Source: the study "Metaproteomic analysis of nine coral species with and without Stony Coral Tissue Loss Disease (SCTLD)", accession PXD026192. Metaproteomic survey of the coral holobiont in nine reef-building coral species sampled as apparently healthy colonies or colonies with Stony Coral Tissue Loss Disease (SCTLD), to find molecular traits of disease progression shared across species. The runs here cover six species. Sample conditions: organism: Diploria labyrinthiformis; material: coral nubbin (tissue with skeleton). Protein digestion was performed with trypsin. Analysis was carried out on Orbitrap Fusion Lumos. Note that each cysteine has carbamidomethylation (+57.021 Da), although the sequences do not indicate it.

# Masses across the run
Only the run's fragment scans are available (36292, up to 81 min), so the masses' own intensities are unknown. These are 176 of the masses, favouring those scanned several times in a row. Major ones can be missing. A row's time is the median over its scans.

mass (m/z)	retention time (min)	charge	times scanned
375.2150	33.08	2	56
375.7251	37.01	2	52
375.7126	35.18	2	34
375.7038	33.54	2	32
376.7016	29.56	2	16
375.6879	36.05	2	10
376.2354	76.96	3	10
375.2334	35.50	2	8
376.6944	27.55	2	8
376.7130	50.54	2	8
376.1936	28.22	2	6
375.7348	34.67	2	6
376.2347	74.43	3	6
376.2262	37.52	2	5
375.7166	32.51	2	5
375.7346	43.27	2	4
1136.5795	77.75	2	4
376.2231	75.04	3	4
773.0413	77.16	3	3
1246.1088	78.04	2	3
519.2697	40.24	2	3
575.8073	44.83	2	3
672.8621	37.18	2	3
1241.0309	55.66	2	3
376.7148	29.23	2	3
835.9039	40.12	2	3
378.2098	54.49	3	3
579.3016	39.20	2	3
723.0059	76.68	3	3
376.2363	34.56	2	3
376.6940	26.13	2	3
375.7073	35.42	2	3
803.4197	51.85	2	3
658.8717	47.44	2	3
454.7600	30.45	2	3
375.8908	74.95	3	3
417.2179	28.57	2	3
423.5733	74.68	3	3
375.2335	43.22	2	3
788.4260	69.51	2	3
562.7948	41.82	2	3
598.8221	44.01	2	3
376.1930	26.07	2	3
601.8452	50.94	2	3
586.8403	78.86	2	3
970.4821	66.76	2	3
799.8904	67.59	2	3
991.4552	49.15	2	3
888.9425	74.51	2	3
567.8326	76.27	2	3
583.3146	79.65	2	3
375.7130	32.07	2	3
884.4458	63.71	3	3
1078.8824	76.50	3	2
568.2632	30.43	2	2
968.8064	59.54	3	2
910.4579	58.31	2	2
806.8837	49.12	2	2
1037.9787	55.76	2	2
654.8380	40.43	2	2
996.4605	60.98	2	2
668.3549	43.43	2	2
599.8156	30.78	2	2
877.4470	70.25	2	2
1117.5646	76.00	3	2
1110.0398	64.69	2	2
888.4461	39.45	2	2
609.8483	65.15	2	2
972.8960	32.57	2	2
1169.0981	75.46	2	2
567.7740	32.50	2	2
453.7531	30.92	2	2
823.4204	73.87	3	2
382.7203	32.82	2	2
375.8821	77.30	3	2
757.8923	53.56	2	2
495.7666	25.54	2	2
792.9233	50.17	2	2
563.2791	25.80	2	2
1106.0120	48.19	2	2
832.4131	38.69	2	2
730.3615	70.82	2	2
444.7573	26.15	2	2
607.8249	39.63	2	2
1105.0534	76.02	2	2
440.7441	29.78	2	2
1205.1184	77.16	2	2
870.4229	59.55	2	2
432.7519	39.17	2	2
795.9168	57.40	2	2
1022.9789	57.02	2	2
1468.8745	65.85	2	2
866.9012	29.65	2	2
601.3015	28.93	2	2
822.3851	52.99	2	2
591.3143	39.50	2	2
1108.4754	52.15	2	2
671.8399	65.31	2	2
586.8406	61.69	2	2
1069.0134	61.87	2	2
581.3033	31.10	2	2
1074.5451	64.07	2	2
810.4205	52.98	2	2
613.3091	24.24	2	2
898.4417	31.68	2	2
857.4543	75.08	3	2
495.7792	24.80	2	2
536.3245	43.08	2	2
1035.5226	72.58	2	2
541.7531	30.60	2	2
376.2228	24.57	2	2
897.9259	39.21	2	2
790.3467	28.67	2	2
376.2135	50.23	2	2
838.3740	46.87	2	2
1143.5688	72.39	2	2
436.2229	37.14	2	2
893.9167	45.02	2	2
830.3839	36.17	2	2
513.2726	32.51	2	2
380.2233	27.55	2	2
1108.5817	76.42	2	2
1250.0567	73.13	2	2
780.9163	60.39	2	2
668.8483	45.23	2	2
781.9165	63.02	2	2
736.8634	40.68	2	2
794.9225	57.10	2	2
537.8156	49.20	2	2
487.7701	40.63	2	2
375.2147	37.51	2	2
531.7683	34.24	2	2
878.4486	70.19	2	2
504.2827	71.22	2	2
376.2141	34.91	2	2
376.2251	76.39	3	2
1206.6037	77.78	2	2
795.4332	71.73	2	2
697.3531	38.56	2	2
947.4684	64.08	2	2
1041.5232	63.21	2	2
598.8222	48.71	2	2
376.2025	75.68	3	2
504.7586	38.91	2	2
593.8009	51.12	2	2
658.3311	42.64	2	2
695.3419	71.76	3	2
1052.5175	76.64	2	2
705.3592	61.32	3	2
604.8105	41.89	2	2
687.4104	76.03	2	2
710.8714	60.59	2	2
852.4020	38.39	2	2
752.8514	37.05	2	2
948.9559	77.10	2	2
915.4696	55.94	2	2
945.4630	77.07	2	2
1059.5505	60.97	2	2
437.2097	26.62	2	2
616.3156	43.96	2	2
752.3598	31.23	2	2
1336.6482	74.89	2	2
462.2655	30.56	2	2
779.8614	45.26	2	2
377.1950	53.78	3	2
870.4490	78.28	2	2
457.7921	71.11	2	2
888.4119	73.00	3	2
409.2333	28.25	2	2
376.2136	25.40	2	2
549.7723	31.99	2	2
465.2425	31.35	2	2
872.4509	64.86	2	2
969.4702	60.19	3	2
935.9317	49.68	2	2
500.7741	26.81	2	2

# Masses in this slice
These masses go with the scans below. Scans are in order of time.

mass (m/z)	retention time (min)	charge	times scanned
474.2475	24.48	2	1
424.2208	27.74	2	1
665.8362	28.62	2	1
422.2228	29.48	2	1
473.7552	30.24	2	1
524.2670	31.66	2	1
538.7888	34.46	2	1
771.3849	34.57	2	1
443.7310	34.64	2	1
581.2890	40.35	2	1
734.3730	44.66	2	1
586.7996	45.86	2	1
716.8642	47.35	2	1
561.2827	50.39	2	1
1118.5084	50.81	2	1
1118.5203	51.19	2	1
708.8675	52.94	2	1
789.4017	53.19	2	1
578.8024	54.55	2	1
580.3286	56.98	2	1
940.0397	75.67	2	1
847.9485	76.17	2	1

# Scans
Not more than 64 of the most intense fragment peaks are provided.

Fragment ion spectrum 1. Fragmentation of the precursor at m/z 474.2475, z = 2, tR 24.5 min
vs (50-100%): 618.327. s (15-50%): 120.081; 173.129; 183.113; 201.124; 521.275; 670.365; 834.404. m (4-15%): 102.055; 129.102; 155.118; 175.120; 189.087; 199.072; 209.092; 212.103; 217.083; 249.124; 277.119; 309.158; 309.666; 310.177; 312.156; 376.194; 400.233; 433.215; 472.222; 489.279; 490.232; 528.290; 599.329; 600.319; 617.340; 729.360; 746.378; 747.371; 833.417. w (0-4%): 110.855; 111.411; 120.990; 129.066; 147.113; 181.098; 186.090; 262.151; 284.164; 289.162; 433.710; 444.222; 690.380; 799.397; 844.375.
Leading candidate: LSEQLSGGR with an M+1 precursor (weak, 40%); alternatively LSEQ(+0.98)LSGGR (very weak, 30%); alternatively LSEELSGGR (very weak, 15%)
Fragment annotation (top candidate):
a2 173.129
b2 201.124
b2-H2O 183.113
E immonium 102.055
y7-NH3 729.360
y6-NH3 600.319
y8 833.417
y4 376.194
y5 489.279
y7 746.378
y6 617.340
b3-H2O 312.156
y6-H2O 599.329
y1 175.120
y3 289.162
Apparently also in the isolation window: LSEPPNYK, charge 2, m/z 474.25; its peaks: y1 147.113, y2 310.177, y4 521.275, y5 618.327, y6 747.371, y7 834.404

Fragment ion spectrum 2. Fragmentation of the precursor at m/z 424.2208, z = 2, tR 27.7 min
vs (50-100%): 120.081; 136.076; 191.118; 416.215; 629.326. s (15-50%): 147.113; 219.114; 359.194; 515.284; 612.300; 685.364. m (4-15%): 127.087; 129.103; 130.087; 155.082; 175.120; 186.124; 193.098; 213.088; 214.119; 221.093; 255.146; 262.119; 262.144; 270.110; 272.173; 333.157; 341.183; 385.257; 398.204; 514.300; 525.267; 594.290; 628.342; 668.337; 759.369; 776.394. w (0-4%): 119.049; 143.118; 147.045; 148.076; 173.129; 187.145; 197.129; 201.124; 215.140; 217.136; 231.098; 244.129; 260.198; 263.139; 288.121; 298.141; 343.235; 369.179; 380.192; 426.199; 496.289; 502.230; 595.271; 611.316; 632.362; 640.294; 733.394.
Leading candidate: AFNVGPDK (very strong, 99%)
Fragment annotation:
F immonium 120.081
a2 191.118
y4 416.215
y6 629.326
y3 359.194
y5 515.284
y6-NH3 612.300
b2 219.114
y1 147.113
int. GPD 270.110
y1-H2O 129.103
int. NV-CO 186.124
b3 333.157
int. FN 262.119
y7 776.394
int. GP 155.082
int. NV 214.119
int. PD 213.088
y4-H2O 398.204
y1-NH3 130.087
int. GP-CO 127.087
y3-H2O 341.183
y7-NH3 759.369
y2 262.144
int. VGPD 369.179
y6-H2O 611.316
y7-NH3++ 380.192
y2-H2O 244.129

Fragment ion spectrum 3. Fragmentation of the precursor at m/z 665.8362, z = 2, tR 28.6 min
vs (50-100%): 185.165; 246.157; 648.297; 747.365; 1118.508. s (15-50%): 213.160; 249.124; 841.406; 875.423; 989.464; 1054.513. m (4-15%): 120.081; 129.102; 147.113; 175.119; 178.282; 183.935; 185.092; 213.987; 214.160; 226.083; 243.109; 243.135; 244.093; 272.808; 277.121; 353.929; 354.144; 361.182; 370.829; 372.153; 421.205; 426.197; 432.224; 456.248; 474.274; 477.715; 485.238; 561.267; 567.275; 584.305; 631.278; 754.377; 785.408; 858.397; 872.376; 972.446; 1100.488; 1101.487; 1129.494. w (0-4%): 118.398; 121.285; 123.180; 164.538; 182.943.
Leading candidate: VLENQVSEAN(+0.98)AR (very strong, 99%)
Fragment annotation:
y6 648.297
y7 747.365
a2 185.165
y10 1118.508
y2 246.157
y9 989.464
b2 213.160
y8 875.423
int. NQ 243.109
y5 561.267
y10-NH3 1101.487
b5-NH3 567.275
y4 432.224
y8-NH3 858.397
int. ENQ-H2O 354.144
int. LE 243.135
y3 361.182
y9-NH3 972.446
int. EN-H2O 226.083
int. EN 244.093
b4 456.248
y1 175.119
b5 584.305
int. LENQ 485.238
int. ENQ 372.153
y10-H2O 1100.488
y6-NH3 631.278

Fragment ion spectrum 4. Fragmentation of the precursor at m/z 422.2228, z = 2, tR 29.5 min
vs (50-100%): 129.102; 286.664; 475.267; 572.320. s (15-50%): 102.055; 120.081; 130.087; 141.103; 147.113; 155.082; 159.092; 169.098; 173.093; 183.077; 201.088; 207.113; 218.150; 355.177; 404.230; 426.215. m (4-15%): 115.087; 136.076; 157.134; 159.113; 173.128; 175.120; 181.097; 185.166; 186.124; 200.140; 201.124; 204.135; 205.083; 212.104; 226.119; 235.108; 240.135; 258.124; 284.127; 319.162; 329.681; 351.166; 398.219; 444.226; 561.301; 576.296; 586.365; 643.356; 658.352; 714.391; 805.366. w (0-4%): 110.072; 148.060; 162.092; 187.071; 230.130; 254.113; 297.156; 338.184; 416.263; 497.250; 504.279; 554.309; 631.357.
Leading candidate: EAAPAWAK (very strong, 99%)
Fragment annotation:
y5++ 286.664
y5 572.320
y1-H2O 129.102
y4 475.267
y3 404.230
int. PAW 355.177
y1 147.113
y2 218.150
int. APAW 426.215
a2 173.093
int. AP 169.098
W immonium 159.092
b2 201.088
b2-H2O 183.077
a1 102.055
int. AP-CO 141.103
y1-NH3 130.087
y6 643.356
int. AW 258.124
b4-H2O 351.166
int. AAP 240.135
y2-NH3 201.124
y2-H2O 200.140
y7 714.391
int. AW-CO 230.130
b3-H2O 254.113

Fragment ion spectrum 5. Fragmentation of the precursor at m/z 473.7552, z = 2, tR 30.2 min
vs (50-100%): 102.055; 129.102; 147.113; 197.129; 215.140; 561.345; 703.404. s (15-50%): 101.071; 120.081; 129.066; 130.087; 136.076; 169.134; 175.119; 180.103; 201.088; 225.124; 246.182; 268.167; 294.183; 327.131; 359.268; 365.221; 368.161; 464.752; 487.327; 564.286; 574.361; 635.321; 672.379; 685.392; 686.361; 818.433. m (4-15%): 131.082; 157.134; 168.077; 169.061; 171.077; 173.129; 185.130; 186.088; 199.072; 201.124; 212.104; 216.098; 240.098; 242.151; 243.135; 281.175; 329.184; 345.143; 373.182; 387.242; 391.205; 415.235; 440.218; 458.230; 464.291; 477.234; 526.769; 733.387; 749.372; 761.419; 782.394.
Leading candidate: QGAEPVAFK (very strong, 99%)
Fragment annotation:
y5 561.345
y1 147.113
E immonium 102.055
y1-H2O 129.102
parent-H2O++ 464.752
y3 365.221
y2 294.183
y1-NH3 130.087
b7-H2O 635.321
F immonium 120.081
int. PVA 268.167
y6-H2O 672.379
a1 101.071
b6-H2O 564.286
b4-H2O 368.161
y8 818.433
b3-NH3 240.098
y7 761.419
y5++ 281.175
b2-NH3 169.061
b2 186.088
y4 464.291
b8-H2O 782.394
b2-H2O 168.077
int. PVAF 415.235

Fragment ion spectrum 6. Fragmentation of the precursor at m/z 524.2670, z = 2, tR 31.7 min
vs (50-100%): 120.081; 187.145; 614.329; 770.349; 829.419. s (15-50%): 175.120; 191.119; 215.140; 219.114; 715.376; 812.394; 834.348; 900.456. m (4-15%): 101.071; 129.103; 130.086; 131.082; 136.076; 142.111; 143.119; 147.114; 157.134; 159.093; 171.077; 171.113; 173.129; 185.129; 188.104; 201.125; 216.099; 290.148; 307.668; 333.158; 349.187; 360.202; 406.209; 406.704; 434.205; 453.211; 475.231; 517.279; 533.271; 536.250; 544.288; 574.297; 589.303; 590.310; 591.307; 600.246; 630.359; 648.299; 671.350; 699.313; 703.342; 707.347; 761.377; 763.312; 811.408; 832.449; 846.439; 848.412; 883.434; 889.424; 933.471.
Leading candidate: FANTPNLDR (very strong, 99%)
Fragment annotation:
y5 614.329
F immonium 120.081
y7 829.419
a2 191.119
b2 219.114
y1 175.120
y8 900.456
y6 715.376
y7-NH3 812.394
y7-H2O 811.408
int. NT 216.099
y8-NH3 883.434
y7-H2O++ 406.209
b3 333.158
y5++ 307.668
int. NT-CO 188.104
y6-H2O++ 349.187
y7-NH3++ 406.704
y2 290.148
b4 434.205
y4 517.279

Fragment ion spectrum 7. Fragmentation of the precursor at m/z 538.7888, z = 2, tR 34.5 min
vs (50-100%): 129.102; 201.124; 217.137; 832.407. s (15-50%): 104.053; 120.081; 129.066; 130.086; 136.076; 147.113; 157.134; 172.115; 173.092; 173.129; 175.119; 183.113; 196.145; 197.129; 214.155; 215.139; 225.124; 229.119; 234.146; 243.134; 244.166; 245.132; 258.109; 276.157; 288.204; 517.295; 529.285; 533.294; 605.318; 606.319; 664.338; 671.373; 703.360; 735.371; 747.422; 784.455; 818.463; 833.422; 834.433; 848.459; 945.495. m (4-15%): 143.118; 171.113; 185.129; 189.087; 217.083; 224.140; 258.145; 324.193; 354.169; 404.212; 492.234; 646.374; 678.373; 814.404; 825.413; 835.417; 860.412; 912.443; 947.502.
Leading candidate: EVLAM(+15.99)IQEK (very strong, 99%)
Fragment annotation:
a2 201.124
y1-H2O 129.102
y6 735.371
y1 147.113
y7 848.459
y6-CH4SO 671.373
M immonium 104.053
b2 229.119
y7-CH4SO 784.455
y5 664.338
y4 517.295
y1-NH3 130.086
y2 276.157
y3 404.212
y2-H2O 258.145
b3-H2O 324.193
b8-H2O 912.443

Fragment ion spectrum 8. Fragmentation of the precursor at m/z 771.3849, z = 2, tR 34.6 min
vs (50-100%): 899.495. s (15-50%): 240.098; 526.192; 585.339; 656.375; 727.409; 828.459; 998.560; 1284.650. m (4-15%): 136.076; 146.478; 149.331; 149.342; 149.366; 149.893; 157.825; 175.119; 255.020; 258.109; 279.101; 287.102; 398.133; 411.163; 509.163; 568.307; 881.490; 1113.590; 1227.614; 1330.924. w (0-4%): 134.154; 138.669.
Leading candidate: EQGNN(+0.98)VATAAPALER (very strong, 98%)
Fragment annotation:
y9 899.495
y8 828.459
y5 585.339
y7 727.409
b5-H2O 526.192
y10 998.560
y13 1284.650
y6 656.375
b2-H2O 240.098
y11 1113.590
y1 175.119
y12 1227.614
y9-H2O 881.490
y5-NH3 568.307
b2 258.109
b4-H2O 411.163

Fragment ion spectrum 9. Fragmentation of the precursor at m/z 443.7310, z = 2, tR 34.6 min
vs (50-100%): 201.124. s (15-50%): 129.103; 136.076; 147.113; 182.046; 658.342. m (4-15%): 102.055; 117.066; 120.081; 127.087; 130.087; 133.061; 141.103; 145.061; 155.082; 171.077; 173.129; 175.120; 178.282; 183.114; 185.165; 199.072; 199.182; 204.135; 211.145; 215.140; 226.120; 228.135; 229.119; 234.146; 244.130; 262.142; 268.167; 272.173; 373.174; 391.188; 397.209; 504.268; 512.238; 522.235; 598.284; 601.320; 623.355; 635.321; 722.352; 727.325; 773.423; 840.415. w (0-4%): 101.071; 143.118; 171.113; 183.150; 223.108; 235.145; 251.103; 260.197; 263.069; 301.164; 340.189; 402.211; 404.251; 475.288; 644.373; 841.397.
Leading candidate: DLGPLEDK (very strong, 99%)
Fragment annotation:
a2 201.124
y6 658.342
y1-H2O 129.103
y1 147.113
y5 601.320
b2 229.119
y1-NH3 130.087
y3-H2O 373.174
int. GP 155.082
y2 262.142
int. GPLE 397.209
y4 504.268
y3 391.188
y2-H2O 244.130
int. LGP 268.167
int. GP-CO 127.087
E immonium 102.055
int. PL 211.145
int. PL-CO 183.150
y5++ 301.164
int. LG 171.113
int. LG-CO 143.118
int. PLE 340.189

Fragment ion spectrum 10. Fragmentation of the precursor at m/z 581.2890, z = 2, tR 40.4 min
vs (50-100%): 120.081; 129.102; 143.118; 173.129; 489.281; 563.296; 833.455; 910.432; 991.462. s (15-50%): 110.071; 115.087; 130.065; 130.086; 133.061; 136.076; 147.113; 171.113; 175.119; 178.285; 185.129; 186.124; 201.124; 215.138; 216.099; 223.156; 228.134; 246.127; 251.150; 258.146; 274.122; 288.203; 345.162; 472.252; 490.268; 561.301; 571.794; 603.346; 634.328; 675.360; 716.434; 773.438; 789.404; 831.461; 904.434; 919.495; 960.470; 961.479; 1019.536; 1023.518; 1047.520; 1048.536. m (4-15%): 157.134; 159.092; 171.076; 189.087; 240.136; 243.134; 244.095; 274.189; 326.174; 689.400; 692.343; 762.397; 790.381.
Leading candidate: GLSDNWSQVR (very strong, 99%)
Fragment annotation:
y8 991.462
a2 143.118
y4 489.281
y1 175.119
b2 171.113
y5 675.360
y6 789.404
y7 904.434
b3 258.146
y4-NH3 472.252
y2 274.189
W immonium 159.092
b3-H2O 240.136

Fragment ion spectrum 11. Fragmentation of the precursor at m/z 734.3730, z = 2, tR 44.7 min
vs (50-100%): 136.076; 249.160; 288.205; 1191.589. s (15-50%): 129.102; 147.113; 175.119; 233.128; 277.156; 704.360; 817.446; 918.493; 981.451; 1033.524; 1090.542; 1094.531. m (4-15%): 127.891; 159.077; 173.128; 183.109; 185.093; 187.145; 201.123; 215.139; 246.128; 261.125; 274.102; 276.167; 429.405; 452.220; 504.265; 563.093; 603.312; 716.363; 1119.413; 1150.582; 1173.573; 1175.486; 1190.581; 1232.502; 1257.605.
Leading candidate: YLTGDTITEADIR (very strong, 99%)
Fragment annotation:
y11 1191.589
Y immonium 136.076
a2 249.160
y2 288.205
y10 1090.542
y8 918.493
y6 704.360
b2 277.156
y1 175.119
y9 1033.524
y7 817.446
y11-H2O 1173.573
int. LT 215.139
y5 603.312
int. TGD 274.102
int. TG 159.077
int. LT-CO 187.145

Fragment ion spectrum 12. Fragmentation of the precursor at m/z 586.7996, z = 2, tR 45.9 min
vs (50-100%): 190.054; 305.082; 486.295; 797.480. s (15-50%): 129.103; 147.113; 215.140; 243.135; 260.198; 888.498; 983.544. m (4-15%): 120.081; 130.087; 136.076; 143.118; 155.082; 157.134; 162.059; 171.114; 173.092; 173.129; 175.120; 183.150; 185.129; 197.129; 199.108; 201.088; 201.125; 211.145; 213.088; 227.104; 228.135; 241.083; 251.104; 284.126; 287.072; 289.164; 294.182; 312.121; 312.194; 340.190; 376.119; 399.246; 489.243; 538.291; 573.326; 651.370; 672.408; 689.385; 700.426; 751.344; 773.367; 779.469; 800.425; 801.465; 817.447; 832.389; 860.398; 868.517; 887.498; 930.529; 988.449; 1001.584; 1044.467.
Leading candidate: (+42.01)-M(+15.99)DAPLTPELK (very strong, 99%)
Fragment annotation:
b2 305.082
b1 190.054
y7 797.480
y4 486.295
y1-H2O 129.103
y9 983.544
int. LT 215.140
y2 260.198
y1 147.113
int. EL 243.135
int. PLT 312.194
b2-CH4SO 241.083
b3 376.119
int. PEL 340.190
y7-H2O 779.469
y8 868.517
y7++ 399.246
int. DAP 284.126
int. TP-CO 171.114
a1 162.059
int. PL 211.145
int. PE 227.104
int. PL-CO 183.150
int. LT-H2O 197.129
y6 700.426
int. PLTPEL 651.370
y1-NH3 130.087
int. PLTPE 538.291
b3-CH4SO 312.121
b2-H2O 287.072
int. PLT-H2O 294.182
int. TP 199.108

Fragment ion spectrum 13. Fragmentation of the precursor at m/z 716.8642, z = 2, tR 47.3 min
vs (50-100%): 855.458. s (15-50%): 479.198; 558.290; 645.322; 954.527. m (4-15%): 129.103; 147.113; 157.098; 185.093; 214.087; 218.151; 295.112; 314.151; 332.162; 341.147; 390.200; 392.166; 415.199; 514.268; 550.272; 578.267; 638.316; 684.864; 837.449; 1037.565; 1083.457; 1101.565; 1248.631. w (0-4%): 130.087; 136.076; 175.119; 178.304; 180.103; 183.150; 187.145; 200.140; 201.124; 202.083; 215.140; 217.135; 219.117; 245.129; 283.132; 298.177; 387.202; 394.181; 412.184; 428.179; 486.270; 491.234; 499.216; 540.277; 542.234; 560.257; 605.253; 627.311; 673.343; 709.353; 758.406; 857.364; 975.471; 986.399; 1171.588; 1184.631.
Leading candidate: SPFM(+15.99)VPISPAGDAK (very strong, 99%)
Fragment annotation:
y9 855.458
b4 479.198
y6 558.290
y7 645.322
y10 954.527
b3 332.162
a5 550.272
b5 578.267
int. PFM(+15.99) 392.166
a2 157.098
b4-CH4SO 415.199
y2 218.151
b2 185.093
b3-H2O 314.151
int. FM(+15.99) 295.112
int. PAGD 341.147
y11 1101.565
y1-H2O 129.103
b5-CH4SO 514.268
y11-CH4SO 1037.565
y9-H2O 837.449
y12 1248.631
y4 390.200
parent-CH4SO++ 684.864
y1 147.113
y12-CH4SO 1184.631
y2-NH3 201.124
y6-H2O 540.277
y2-H2O 200.140
y8 758.406
int. PFM(+15.99)V 491.234
y7-H2O 627.311
b5-H2O 560.257
int. PF 245.129
y13++ 673.343
int. PF-CO 217.135
int. PIS 298.177
y1-NH3 130.087
int. FM(+15.99)V 394.181
int. PAGDA 412.184

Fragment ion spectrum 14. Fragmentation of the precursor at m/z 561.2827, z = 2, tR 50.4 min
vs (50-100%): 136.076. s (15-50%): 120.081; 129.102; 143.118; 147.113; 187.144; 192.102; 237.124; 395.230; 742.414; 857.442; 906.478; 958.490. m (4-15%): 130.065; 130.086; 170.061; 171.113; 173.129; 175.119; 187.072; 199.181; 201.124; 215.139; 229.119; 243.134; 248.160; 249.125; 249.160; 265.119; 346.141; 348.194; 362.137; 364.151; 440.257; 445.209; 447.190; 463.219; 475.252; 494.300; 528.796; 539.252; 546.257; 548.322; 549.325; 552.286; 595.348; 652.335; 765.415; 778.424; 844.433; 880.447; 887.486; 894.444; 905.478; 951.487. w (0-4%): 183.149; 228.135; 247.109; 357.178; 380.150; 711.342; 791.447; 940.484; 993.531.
Leading candidate: YTDFTVFTK (very strong, 99%)
Fragment annotation:
Y immonium 136.076
y7 857.442
a2 237.124
y8 958.490
y3 395.230
F immonium 120.081
y1-H2O 129.102
y1 147.113
y6 742.414
y2 248.160
b2 265.119
int. TV 201.124
y5 595.348
int. TDF 364.151
y1-NH3 130.086
y4 494.300
int. TDF-H2O 346.141
int. TV-CO 173.129
int. FTV 348.194
int. FT 249.125
b3-H2O 362.137
int. DFTV 463.219
b3 380.150
b2-H2O 247.109
y8-H2O 940.484

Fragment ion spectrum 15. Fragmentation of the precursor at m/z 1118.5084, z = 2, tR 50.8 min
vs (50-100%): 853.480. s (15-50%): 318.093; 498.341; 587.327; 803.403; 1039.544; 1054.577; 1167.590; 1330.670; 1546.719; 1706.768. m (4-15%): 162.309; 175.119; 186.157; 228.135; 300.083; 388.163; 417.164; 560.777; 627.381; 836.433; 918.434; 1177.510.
Leading candidate: DSDVLCSEYQGEPEEPIIR (very strong, 99%)
Fragment annotation:
y7 853.480
y9 1039.544
y4 498.341
y11 1330.670
y13 1546.719
b3 318.093
y14 1706.768
y10 1167.590
y5 627.381
y1 175.119
b3-H2O 300.083
b4 417.164

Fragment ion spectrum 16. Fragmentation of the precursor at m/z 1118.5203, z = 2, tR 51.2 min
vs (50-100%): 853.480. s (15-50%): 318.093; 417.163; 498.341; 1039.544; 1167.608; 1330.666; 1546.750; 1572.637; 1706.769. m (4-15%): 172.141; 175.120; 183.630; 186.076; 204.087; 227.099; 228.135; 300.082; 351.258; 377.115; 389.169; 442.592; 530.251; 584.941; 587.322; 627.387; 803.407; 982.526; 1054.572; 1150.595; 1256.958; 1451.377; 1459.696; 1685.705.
Same precursor as scan 15 and at about the same time. Shared peaks include that scan's y4, y5, y7, y9, y10, y11, y13 and y14.
Leading candidate: DSDVLCSEYQGEPEEPIIR (very strong, 99%)
Fragment annotation:
y7 853.480
y9 1039.544
y13 1546.750
y4 498.341
y14 1706.769
b3 318.093
y11 1330.666
y10 1167.608
b4 417.163
y1 175.120
a4 389.169
b3-H2O 300.082
y12 1459.696
y5 627.387
y8 982.526
b5 530.251
int. CSE 377.115

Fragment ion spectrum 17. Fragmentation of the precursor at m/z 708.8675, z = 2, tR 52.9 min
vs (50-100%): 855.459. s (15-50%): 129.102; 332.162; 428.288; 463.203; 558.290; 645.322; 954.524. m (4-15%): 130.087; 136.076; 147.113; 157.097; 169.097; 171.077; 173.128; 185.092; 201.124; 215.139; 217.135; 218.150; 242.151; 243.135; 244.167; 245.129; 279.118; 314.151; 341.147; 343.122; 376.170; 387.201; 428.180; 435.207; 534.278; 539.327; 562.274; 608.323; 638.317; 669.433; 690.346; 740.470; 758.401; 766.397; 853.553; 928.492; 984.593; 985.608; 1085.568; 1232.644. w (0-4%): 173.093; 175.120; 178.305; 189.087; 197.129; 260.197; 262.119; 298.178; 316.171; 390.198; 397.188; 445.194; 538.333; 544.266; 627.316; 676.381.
Against scan 13, this peptide measures about 15.99 Da lighter. Recurring here: scan 13's y1, y2, y4, y6, y7, y8, y9 and y10. Moved by the same mass: scan 13's b4 to 463.203, b5 to 562.274, y11 to 1085.568, y12 to 1232.644.
Leading candidate: SPFMVPISPAGDAK (very strong, 99%)
Fragment annotation:
y9 855.459
b3 332.162
y6 558.290
b4 463.203
y7 645.322
y10 954.524
y1-H2O 129.102
b2 185.092
int. PF 245.129
int. PFM 376.170
a4 435.207
b5 562.274
y1 147.113
y11-H2O++ 534.278
a2 157.097
int. FM 279.118
y11 1085.568
y2 218.150
int. PAGD 341.147
y12 1232.644
b3-H2O 314.151
y1-NH3 130.087
y2-NH3 201.124
int. PA 169.097
y8 758.401
int. PF-CO 217.135
b4-H2O 445.194
b5-H2O 544.266
int. VP 197.129
int. PIS 298.178
y7-H2O 627.316
y4 390.198

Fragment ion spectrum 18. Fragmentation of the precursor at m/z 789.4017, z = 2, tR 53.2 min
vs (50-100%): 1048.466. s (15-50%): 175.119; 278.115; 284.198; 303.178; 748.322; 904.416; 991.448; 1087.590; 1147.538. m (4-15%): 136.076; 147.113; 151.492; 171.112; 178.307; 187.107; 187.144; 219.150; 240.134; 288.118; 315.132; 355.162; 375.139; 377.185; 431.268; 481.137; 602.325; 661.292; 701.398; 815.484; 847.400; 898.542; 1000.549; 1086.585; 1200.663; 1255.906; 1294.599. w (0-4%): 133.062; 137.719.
Leading candidate: GLLFVGSGVSGGEDGAR (very strong, 99%)
Fragment annotation:
y12 1048.466
y13 1147.538
b3 284.198
y8 748.322
y11 991.448
y10 904.416
y3 303.178
y1 175.119
y14 1294.599
y7 661.292
b2 171.112
y9 847.400
int. VS 187.107
b4 431.268

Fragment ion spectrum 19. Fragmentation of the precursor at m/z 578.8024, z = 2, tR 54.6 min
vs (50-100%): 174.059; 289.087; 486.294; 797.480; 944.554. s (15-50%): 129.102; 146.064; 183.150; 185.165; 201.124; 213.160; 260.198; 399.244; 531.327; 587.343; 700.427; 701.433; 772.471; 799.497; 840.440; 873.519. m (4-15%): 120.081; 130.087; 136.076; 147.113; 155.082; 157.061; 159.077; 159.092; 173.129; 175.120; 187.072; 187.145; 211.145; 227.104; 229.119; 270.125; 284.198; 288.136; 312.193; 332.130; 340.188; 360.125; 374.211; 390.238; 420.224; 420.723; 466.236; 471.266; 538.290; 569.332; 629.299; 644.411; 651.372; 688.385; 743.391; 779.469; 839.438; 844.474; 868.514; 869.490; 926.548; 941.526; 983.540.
Compared with scan 12, this peptide measures about 15.99 Da lighter. Recurring here: scan 12's y1, y2, y4, y6, y7, y7++, y8 and y9. Moved by the same mass: scan 12's b1 to 174.059, b2 to 289.087, b3 to 360.125.
Leading candidate: (+42.01)-MDAPLTPELK (very strong, 99%)
Fragment annotation:
y7 797.480
b2 289.087
y4 486.294
b1 174.059
y5 587.343
y7++ 399.244
a1 146.064
int. PL-CO 183.150
y2 260.198
y6 700.427
y1-H2O 129.102
int. PLT 312.193
int. PL 211.145
y9 983.540
y1 147.113
int. PEL 340.188
b3 360.125
int. DA-CO 159.077
int. PLTPE 538.290
int. PLTPEL 651.372
y8 868.514
y7-H2O 779.469
int. PE 227.104
y5-H2O 569.332
y7-H2O++ 390.238
y1-NH3 130.087
int. DA 187.072
a3 332.130

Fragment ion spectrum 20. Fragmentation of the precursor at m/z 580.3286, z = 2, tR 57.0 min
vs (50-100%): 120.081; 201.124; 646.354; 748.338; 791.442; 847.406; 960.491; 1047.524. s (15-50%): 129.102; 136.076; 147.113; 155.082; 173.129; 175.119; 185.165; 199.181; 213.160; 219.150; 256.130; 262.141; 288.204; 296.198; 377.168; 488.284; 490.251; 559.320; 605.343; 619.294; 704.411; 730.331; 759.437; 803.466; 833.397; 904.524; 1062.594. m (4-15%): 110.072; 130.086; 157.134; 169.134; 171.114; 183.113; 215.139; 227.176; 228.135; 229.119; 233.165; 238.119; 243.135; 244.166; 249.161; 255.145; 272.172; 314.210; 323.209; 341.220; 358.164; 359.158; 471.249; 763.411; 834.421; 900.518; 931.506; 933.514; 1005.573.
Leading candidate: PGTISVSFVPR (very strong, 99%)
Fragment annotation:
F immonium 120.081
y7 791.442
b3 256.130
y1 175.119
y5 605.343
y10 1062.594
b2 155.082
y8 904.524
y6 704.411
b3-H2O 238.119
a3 228.135
y2 272.172
y9 1005.573
y2-NH3 255.145

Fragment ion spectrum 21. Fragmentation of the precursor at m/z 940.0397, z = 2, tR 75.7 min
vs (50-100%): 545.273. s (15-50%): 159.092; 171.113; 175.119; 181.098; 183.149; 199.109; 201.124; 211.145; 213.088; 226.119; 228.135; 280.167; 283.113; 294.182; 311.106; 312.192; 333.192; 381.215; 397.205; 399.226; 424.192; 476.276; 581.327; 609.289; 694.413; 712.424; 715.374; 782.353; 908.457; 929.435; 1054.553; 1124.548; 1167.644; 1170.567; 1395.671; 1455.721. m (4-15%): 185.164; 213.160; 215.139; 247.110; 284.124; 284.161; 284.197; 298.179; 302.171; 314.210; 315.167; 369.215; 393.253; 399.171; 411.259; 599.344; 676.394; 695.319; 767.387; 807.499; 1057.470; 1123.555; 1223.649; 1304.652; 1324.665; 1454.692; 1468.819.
Leading candidate: LPTVTSILIPEGLPDWK (very strong, 99%)
Fragment annotation:
y4 545.273
y2 333.192
W immonium 159.092
b2 211.145
int. PEGLPD 609.289
a2 183.149
b6-H2O 581.327
y9 1054.553
b3-H2O 294.182
int. PTV-H2O 280.167
y10 1167.644
b7 712.424
b3 312.192
y6 715.374
int. PTVT 399.226
int. IPEG 397.205
b7-H2O 694.413
int. TVT-H2O 284.161
int. PEG 284.124
b8-H2O 807.499
int. SIL 314.210
int. TVT 302.171
b6 599.344
int. PTV 298.179
b4 411.259
a3 284.197
y13 1468.819
b4-H2O 393.253

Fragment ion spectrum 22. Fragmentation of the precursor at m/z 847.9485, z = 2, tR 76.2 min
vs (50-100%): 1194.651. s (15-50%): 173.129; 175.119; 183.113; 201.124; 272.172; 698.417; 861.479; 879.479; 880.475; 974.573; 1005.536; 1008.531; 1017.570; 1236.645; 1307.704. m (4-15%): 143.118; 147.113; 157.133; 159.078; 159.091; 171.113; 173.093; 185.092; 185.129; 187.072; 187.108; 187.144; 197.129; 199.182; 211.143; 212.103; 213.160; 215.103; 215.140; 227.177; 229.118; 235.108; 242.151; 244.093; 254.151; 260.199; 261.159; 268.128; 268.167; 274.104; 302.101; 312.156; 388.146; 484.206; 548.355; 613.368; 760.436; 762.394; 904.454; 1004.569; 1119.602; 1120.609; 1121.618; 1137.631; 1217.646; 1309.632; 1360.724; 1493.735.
Leading candidate: TGDNIGYITFVLEPR (very strong, 99%)
Fragment annotation:
y10 1194.651
y1 175.119
y7 861.479
y8 974.573
y2 272.172
y9-NH3 13C 1121.618
b4 388.146
b2 159.078
y9-NH3 1120.609
y9 1137.631
y6 760.436
y5 613.368
b3 274.104
b5-NH3 484.206

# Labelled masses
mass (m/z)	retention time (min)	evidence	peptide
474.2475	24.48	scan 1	LSEQLSGGR with an M+1 precursor (only a guess)
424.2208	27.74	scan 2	AFNVGPDK
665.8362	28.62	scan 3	VLENQVSEAN(+0.98)AR
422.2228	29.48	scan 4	EAAPAWAK
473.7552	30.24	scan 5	QGAEPVAFK
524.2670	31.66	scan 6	FANTPNLDR
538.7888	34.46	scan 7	EVLAM(+15.99)IQEK
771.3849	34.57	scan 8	EQGNN(+0.98)VATAAPALER
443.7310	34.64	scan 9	DLGPLEDK
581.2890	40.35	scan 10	GLSDNWSQVR
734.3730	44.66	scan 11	YLTGDTITEADIR
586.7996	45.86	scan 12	(+42.01)-M(+15.99)DAPLTPELK
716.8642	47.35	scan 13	SPFM(+15.99)VPISPAGDAK
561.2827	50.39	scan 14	YTDFTVFTK
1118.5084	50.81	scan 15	DSDVLCSEYQGEPEEPIIR
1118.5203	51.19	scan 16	DSDVLCSEYQGEPEEPIIR
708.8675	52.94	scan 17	SPFMVPISPAGDAK
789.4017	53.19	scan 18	GLLFVGSGVSGGEDGAR
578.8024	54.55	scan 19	(+42.01)-MDAPLTPELK
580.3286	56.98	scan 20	PGTISVSFVPR
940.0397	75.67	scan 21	LPTVTSILIPEGLPDWK
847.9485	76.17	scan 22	TGDNIGYITFVLEPR